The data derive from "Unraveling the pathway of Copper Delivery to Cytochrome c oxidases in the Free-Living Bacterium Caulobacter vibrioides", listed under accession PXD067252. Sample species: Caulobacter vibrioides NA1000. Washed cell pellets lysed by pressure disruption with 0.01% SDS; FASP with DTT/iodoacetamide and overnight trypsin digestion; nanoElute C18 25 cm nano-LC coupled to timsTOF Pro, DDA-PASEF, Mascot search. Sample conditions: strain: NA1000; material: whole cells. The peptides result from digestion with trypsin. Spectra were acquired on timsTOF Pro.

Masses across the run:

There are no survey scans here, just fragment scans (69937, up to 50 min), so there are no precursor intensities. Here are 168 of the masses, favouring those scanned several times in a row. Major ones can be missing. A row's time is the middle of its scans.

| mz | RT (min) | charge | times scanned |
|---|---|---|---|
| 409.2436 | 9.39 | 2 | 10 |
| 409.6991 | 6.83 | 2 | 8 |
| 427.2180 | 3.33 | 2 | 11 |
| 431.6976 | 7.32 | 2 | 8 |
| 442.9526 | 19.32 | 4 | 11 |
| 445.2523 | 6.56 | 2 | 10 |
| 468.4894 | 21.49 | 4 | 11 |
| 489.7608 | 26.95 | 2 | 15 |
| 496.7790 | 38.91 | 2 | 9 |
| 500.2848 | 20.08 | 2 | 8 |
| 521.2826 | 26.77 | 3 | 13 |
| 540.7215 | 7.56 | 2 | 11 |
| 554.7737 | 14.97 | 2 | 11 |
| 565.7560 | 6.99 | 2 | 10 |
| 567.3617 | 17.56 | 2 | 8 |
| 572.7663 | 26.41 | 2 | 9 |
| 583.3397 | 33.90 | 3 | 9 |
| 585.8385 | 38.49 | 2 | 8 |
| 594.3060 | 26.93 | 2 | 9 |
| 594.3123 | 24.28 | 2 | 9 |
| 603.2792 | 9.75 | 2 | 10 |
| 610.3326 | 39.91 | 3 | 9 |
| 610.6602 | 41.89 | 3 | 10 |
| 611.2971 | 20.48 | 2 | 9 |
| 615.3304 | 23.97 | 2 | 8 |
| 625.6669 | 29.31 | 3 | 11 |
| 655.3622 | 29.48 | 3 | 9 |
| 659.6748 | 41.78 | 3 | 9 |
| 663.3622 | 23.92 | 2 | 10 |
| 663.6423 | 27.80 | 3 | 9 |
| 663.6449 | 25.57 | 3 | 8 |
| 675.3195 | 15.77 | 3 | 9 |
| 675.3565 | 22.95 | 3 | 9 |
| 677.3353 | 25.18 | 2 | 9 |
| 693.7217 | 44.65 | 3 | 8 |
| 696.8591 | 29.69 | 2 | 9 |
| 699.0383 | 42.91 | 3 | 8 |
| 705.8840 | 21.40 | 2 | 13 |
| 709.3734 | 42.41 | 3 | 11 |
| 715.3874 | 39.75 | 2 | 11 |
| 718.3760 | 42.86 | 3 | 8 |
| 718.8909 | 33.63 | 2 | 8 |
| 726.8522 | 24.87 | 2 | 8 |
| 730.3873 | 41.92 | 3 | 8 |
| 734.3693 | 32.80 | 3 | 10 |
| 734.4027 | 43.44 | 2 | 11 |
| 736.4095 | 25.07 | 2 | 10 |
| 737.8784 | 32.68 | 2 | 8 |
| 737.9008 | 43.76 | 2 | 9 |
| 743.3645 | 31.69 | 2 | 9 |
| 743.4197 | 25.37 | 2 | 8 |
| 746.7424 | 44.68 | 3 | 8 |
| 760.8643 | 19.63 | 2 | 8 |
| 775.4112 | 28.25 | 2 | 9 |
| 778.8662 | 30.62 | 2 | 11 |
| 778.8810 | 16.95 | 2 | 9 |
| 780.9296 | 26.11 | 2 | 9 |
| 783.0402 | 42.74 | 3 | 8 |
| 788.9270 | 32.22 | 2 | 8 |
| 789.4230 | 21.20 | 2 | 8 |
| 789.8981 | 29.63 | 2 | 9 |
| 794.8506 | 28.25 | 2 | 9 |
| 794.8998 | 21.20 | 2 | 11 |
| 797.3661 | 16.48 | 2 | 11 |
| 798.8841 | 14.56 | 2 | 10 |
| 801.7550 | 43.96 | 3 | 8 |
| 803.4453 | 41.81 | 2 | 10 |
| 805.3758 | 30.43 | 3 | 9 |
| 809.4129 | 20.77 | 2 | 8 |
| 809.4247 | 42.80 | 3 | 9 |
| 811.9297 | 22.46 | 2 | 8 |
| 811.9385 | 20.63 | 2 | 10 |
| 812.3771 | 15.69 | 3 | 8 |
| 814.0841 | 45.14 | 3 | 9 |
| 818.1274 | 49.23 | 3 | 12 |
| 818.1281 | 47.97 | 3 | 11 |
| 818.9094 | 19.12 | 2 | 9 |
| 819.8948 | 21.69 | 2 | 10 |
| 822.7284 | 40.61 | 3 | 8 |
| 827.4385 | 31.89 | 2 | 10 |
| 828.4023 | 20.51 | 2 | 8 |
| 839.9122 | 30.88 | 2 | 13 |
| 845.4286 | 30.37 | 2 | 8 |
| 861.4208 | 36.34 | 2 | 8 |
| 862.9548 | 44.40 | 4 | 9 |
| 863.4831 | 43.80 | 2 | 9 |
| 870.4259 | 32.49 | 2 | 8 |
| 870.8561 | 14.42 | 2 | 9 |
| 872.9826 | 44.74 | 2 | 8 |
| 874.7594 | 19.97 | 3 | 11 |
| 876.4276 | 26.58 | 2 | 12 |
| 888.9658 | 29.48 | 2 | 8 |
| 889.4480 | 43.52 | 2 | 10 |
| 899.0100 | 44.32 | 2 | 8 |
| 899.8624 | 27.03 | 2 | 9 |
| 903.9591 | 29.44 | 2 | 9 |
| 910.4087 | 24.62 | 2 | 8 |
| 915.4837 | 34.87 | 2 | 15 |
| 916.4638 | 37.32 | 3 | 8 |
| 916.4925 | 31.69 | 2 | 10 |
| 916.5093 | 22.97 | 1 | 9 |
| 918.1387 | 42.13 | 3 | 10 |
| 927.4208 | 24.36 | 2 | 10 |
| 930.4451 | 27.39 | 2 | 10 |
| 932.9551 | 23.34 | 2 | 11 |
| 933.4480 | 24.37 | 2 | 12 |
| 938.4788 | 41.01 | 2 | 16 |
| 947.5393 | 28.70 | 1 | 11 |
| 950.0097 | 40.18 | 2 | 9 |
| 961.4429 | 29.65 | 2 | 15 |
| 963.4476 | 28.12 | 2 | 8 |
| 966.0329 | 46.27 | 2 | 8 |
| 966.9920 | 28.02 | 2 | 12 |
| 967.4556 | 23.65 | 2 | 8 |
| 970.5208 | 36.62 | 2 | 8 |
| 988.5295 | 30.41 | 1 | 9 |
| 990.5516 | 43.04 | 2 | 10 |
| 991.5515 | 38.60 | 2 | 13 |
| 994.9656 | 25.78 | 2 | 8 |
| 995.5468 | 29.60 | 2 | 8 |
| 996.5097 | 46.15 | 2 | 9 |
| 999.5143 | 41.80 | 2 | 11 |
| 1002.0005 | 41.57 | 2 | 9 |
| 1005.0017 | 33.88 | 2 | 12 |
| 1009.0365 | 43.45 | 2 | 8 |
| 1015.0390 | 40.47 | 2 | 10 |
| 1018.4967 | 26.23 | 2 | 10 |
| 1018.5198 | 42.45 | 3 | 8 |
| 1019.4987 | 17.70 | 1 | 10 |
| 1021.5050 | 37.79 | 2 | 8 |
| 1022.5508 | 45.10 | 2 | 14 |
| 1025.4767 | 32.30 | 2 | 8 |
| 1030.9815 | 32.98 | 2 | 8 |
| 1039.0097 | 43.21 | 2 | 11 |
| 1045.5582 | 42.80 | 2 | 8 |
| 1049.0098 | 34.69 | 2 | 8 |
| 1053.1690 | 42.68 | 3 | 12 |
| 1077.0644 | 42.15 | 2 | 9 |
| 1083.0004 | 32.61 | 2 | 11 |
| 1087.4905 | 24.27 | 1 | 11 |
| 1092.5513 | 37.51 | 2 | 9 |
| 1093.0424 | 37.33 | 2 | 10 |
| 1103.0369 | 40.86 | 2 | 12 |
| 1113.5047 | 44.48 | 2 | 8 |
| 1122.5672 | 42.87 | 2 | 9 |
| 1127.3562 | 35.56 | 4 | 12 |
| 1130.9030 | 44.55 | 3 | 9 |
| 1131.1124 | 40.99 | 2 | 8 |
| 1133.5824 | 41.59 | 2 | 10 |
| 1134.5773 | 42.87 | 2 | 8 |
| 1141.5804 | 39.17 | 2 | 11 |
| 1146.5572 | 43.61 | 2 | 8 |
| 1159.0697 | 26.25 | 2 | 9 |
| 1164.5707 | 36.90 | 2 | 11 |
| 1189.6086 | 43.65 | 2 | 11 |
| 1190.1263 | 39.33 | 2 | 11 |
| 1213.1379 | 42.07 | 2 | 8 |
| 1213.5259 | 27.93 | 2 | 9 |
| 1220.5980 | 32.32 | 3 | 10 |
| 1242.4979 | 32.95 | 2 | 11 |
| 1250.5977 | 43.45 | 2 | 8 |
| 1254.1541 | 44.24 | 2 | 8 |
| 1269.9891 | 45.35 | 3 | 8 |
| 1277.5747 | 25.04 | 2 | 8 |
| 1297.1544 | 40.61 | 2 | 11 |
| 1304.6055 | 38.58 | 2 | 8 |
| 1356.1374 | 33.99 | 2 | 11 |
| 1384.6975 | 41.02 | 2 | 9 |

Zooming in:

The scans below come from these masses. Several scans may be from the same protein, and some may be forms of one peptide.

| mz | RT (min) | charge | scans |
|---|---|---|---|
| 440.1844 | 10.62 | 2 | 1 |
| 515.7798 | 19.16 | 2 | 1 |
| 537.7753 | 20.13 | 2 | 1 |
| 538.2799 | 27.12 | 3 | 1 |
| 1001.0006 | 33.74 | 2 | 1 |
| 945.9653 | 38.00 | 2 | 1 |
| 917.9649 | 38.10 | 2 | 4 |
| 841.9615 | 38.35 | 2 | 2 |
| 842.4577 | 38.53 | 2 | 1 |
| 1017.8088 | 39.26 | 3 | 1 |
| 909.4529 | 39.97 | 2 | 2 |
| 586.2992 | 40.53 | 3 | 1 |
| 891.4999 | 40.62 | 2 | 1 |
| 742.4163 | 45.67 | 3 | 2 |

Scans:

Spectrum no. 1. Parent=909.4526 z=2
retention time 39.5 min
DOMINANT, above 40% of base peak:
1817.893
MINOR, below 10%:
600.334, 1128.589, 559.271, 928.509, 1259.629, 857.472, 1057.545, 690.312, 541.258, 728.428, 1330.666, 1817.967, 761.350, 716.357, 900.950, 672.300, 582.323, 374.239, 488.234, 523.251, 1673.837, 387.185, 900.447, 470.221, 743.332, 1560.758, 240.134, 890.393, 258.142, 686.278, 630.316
Top candidate: no reliable match

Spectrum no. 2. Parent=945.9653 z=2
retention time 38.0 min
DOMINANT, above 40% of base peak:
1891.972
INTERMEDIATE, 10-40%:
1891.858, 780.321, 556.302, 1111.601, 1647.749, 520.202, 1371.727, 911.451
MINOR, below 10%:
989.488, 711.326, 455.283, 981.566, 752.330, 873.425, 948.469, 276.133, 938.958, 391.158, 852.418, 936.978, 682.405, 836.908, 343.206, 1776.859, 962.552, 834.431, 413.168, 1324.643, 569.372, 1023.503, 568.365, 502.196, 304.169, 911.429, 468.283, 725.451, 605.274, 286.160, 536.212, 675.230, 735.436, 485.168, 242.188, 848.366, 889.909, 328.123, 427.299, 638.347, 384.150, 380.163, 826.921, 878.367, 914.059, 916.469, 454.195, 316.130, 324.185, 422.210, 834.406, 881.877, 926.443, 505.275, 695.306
Top candidate: FGADEPYPPLEDSAAALK (confidence 60%)
Explained peaks: y2-18 = 242.19; b3 = 276.13; b4 = 391.16; internal ADEP = 413.17; b5-18 = 502.20; b5 = 520.20; y11^2 = 556.30; b7 = 780.32; y11 = 1111.60; y13 = 1371.73

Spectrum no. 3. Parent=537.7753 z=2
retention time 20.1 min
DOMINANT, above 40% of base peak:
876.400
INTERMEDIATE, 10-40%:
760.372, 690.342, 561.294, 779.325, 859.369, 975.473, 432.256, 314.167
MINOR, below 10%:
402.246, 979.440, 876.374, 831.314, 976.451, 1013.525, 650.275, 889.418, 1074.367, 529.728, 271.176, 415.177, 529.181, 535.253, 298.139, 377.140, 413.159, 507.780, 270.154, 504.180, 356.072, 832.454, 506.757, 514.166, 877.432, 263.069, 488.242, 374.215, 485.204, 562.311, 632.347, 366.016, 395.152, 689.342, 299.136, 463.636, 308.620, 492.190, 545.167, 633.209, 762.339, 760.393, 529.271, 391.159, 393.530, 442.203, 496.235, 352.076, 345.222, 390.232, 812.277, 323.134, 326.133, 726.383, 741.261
Top candidate: VVDAEESGLR (confidence 99%)
Explained peaks: y2-17 = 271.18; b3 = 314.17; y3 = 345.22; y4 = 432.26; y9^2 = 488.24; b5-18 = 496.24; parent-17^2 = 529.27; y5 = 561.29; y6 = 690.34; y8-17 = 859.37; y8 = 876.40; y9 = 975.47

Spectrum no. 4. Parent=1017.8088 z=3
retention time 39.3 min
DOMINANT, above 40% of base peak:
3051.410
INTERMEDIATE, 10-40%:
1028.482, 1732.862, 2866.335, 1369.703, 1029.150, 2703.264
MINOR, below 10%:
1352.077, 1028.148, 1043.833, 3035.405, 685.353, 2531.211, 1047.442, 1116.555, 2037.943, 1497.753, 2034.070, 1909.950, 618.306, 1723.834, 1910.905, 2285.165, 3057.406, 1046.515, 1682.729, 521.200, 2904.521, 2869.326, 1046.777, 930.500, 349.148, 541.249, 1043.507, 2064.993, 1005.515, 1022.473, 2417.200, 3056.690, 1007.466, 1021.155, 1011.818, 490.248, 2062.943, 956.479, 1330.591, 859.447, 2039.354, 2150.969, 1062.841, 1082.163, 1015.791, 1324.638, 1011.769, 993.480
Top candidate: NAYGDDMYIVHFQQPGVADAQLGADVEK (confidence 90%)
Explained peaks: b3 = 349.15; y4 = 490.25; b5 = 521.20; internal HFQQ = 541.25; y6 = 618.31; y14^2 = 685.35; y8 = 859.45; y9 = 930.50; parent-18^3 = 1011.82; y10-17 = 1028.48; y11 = 1116.56; b25-17^2 = 1330.59; y14 = 1369.70; y15 = 1497.75; b14 = 1682.73; y18 = 1909.95; y21 = 2285.17; y23 = 2531.21; y25 = 2703.26; y26 = 2866.34; parent = 3051.41

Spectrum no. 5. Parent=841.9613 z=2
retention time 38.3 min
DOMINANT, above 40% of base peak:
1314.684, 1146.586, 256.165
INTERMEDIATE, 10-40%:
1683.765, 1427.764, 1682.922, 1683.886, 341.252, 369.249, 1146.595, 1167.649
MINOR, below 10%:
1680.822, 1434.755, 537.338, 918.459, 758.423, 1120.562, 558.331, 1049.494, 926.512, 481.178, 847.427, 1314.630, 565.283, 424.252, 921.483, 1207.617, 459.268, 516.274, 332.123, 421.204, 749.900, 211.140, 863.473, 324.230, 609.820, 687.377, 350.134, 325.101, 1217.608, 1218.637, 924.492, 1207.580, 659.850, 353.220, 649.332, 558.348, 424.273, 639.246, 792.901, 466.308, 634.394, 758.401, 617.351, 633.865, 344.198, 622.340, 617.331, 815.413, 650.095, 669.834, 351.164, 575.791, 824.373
Top candidate: ALALPAPQYAEVNGIR (confidence 99%)
Explained peaks: b3 = 256.17; a4 = 341.25; internal ALPA = 353.22; b4 = 369.25; y4 = 459.27; b5 = 466.31; y9-18^2 = 516.27; b6 = 537.34; y5 = 558.33; y10-17^2 = 565.28; b7 = 634.39; y12-17^2 = 649.33; y6 = 687.38; y14^2 = 749.90; y7 = 758.42; y8 = 921.48; y10 = 1146.59; b12-17 = 1207.62; y11 = 1217.61; y12 = 1314.68; y13 = 1427.76; parent = 1682.92

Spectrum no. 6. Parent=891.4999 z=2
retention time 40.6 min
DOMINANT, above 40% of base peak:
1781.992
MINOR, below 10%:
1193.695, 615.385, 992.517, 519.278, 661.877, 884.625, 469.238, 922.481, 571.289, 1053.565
Top candidate: VAAAFEPPLRDLVEVR (confidence 60%)
Explained peaks: b6-18 = 571.29; y5 = 615.39; y11^2 = 661.88; y10 = 1193.70; parent = 1781.99

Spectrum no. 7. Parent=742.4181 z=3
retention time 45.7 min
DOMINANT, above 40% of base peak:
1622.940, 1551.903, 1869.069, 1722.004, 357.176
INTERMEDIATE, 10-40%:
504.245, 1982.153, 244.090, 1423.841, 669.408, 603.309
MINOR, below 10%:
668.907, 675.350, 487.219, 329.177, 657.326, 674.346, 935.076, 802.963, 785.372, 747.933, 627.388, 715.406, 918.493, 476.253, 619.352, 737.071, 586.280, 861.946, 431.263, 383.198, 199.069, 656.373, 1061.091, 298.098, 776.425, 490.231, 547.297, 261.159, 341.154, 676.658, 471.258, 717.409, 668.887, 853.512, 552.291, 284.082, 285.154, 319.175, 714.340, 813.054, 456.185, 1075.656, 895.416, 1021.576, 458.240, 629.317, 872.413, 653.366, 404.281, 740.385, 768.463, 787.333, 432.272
Top candidate: NELFVAGASPFPVLRPILER (confidence 90%)
Explained peaks: b2 = 244.09; internal LF = 261.16; a3 = 329.18; b3 = 357.18; internal LFVA = 431.26; a4 = 476.25; b4-17 = 487.22; b4 = 504.25; b5-17 = 586.28; b5 = 603.31; y5 = 627.39; b6-17 = 657.33; y11^2 = 668.91; y11^2 iso1 = 669.41; b6 = 674.35; b7-17 = 714.34; y13^2 = 747.93; b8-17 = 785.37; y15-18^2 = 802.96; b9-17 = 872.41; y9-17 = 1075.66; y12 = 1423.84; y14 = 1551.90; y15 = 1622.94; y16 = 1722.00; y17 = 1869.07; y18 = 1982.15

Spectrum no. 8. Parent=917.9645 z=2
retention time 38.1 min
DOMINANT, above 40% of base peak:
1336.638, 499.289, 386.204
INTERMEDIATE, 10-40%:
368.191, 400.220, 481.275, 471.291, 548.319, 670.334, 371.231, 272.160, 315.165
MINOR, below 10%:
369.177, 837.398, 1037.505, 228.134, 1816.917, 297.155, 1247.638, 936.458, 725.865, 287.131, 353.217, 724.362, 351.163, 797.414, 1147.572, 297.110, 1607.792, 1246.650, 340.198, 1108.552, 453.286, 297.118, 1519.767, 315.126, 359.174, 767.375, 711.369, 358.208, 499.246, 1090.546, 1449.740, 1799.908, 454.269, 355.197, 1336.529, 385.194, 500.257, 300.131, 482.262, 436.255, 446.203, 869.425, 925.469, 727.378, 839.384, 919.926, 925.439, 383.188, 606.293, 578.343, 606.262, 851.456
Top candidate: VQSAIPMATVC[+57.0215]EPYIR (confidence 99%)
Explained peaks: b2 = 228.13; internal SAI = 272.16; b3-18 = 297.16; b3 = 315.17; a4 = 358.21; b4-18 = 368.19; b4-17 = 369.18; b4 = 386.20; internal QSAI = 400.22; a5 = 471.29; b5-18 = 481.28; b5-17 = 482.26; b5 = 499.29; internal PMATV = 500.26; y4 = 548.32; b7 = 727.38; y6 = 837.40; y7 = 936.46; y8 = 1037.51; y9-18 = 1090.55; y9 = 1108.55; y11 = 1336.64; y12 = 1449.74; y14 = 1607.79

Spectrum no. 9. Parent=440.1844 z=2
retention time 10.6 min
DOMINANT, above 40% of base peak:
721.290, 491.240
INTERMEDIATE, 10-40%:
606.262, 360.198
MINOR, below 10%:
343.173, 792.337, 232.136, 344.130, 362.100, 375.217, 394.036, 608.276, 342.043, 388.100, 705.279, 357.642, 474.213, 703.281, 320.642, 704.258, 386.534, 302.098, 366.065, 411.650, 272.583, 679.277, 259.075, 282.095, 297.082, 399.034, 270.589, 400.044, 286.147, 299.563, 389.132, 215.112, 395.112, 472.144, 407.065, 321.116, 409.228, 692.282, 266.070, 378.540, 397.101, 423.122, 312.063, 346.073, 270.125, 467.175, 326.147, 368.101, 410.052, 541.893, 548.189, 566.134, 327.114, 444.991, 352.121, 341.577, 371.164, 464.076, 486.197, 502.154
Top candidate: SADDMQGR (confidence 99%)
Explained peaks: y2-17 = 215.11; internal ADD = 302.10; y3-17 = 343.17; y3 = 360.20; internal DDM = 362.10; b4 = 389.13; y4-17 = 474.21; y4 = 491.24; b5-18 = 502.15; y5 = 606.26; y6-18 = 703.28; y6-17 = 704.26; y6 = 721.29; y7 = 792.34

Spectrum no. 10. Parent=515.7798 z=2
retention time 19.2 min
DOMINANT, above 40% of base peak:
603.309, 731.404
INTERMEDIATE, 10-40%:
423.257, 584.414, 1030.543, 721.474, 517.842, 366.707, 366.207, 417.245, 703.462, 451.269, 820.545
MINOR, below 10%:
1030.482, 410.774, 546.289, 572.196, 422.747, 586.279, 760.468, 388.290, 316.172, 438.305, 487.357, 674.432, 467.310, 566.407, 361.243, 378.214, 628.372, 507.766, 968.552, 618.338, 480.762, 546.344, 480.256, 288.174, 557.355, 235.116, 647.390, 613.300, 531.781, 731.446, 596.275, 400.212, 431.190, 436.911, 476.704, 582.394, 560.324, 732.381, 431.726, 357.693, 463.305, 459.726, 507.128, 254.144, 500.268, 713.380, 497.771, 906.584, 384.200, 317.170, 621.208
Top candidate: no confident match

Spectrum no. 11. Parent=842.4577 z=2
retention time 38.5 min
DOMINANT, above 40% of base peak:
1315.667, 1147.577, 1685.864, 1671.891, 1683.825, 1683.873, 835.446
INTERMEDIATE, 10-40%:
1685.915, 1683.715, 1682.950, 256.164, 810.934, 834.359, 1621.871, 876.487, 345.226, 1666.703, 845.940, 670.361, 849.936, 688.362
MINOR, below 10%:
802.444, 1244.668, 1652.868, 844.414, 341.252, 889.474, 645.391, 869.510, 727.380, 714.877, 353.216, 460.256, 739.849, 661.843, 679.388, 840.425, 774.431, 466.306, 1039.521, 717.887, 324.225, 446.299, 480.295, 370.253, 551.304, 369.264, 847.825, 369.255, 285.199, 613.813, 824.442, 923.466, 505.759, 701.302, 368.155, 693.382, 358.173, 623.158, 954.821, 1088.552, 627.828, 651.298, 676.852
Compared with scan 5, this peptide measures about 0.99 Da heavier. The peaks in common include scan 5's b3, b4 and b5. Moved by the same mass: scan 5's y4 to 460.26, y6 to 688.36, y10 to 1147.58, y12 to 1315.67.
Top candidate: ALALPAPQYAEVN[+0.9840]GIR (confidence 80%)
Explained peaks: b3 = 256.16; y3 = 345.23; internal ALPA = 353.22; b4 = 369.26; y4 = 460.26; b5 = 466.31; y6-18 = 670.36; y6 = 688.36; y13^2 = 714.88; y10 = 1147.58; y12 = 1315.67

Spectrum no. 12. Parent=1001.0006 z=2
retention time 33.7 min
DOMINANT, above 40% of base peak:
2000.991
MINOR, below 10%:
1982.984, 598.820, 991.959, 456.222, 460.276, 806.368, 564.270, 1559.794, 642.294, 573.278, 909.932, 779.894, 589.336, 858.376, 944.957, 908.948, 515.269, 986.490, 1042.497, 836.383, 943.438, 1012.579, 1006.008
Top candidate: IANGSFESHVELEQELAK (confidence 90%)
Explained peaks: y4 = 460.28; b6-17 = 573.28; y13^2 = 779.89; b8 = 806.37; y16^2 = 908.95; b9 = 943.44; b10 = 1042.50; parent = 2000.99

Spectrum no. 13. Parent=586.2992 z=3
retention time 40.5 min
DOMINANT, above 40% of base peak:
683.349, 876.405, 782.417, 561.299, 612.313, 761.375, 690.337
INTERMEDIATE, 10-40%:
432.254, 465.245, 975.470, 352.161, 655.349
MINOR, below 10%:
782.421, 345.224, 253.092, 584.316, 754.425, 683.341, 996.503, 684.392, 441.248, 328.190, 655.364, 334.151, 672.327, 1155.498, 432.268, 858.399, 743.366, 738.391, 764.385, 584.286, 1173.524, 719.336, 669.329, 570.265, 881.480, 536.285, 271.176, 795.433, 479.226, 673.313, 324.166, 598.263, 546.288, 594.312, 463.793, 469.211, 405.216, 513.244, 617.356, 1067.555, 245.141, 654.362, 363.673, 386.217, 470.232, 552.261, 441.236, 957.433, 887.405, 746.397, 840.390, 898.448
Against scan 3, the neutral mass is about 682.34 Da heavier. Shared peaks include scan 3's y3, y4, y5, y6, y8 and y9. Shifted by that mass: scan 3's b3 to 996.50 (b9 here).
Top candidate: HDVLFAVVDAEESGLR (confidence 99%)
Explained peaks: b2 = 253.09; y2-17 = 271.18; a3 = 324.17; b3-18 = 334.15; y3 = 345.22; b3 = 352.16; y4 = 432.25; b8^2 = 441.25; b4 = 465.25; y5 = 561.30; a5 = 584.32; b5-18 = 594.31; b5 = 612.31; y6-18 = 672.33; y6-17 = 673.31; b6 = 683.35; y6 = 690.34; y7-18 = 743.37; a7 = 754.43; y7 = 761.38; b7 = 782.42; y8-18 = 858.40; y8 = 876.41; b8 = 881.48; y9 = 975.47; b9 = 996.50; b10 = 1067.56

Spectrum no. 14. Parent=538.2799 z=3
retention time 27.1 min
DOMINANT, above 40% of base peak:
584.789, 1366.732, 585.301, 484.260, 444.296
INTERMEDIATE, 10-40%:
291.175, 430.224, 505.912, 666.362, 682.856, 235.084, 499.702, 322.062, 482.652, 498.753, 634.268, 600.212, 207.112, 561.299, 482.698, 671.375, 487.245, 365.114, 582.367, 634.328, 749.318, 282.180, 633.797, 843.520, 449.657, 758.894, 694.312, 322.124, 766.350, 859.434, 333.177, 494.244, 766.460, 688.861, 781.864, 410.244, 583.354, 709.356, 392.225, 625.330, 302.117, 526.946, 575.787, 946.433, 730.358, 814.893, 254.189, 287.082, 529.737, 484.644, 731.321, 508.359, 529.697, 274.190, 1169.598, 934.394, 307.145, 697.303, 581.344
Top candidate: VM[+15.9949]VVTAHYDHLGVR (confidence 99%)
Explained peaks: y2 = 274.19; b3-64 = 282.18; y5^2 = 291.18; y7^2 = 430.22; y4 = 444.30; y8^2 = 498.75; y10-18^2 = 575.79; y5 = 581.34; y10^2 = 584.79; y11-18^2 = 625.33; y11^2 = 634.33; y7 = 859.43; y12 = 1366.73

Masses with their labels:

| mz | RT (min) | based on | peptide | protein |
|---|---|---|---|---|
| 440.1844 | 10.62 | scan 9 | SADDMQGR | Aminopeptidase (A0A0H3CB14) |
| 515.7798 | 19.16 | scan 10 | unknown | - |
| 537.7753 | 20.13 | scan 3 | VVDAEESGLR | Aminopeptidase (A0A0H3CB14) |
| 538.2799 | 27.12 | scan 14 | VM[+15.9949]VVTAHYDHLGVR | Aminopeptidase (A0A0H3CB14) |
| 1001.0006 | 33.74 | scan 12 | IANGSFESHVELEQELAK | spt |
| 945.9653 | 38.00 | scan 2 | FGADEPYPPLEDSAAALK (uncertain) | Nucleotidyltransferase family protein (A0A0H3CBB4), if the peptide is right |
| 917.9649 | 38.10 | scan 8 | VQSAIPMATVC[+57.0215]EPYIR | pyrH |
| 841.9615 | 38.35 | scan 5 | ALALPAPQYAEVNGIR | Epoxide hydrolase (A0A0H3C661) |
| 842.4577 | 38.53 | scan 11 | ALALPAPQYAEVN[+0.9840]GIR (uncertain) | Epoxide hydrolase (A0A0H3C661), if the peptide is right |
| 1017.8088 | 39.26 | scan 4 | NAYGDDMYIVHFQQPGVADAQLGADVEK | Epoxide hydrolase (A0A0H3C661) |
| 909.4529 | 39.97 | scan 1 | unknown | - |
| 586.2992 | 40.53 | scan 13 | HDVLFAVVDAEESGLR | Aminopeptidase (A0A0H3CB14) |
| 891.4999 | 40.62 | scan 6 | VAAAFEPPLRDLVEVR (uncertain) | Nucleotidyltransferase family protein (A0A0H3CBB4), if the peptide is right |
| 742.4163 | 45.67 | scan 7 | NELFVAGASPFPVLRPILER | Aminopeptidase (A0A0H3CB14) |

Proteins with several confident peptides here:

- Scans 3, 7, 9, 13 and 14: 5 peptides of Aminopeptidase (CCNA_02588, A0A0H3CB14). These scans cover residues 38-45, 106-119, 151-166 and 197-216 of its 309 residues.
- Scans 4 and 5: 2 peptides of Epoxide hydrolase (CCNA_01287, A0A0H3C661). These scans cover residues 8-23 and 152-179 of its 330 residues. Scan 11 may belong here too.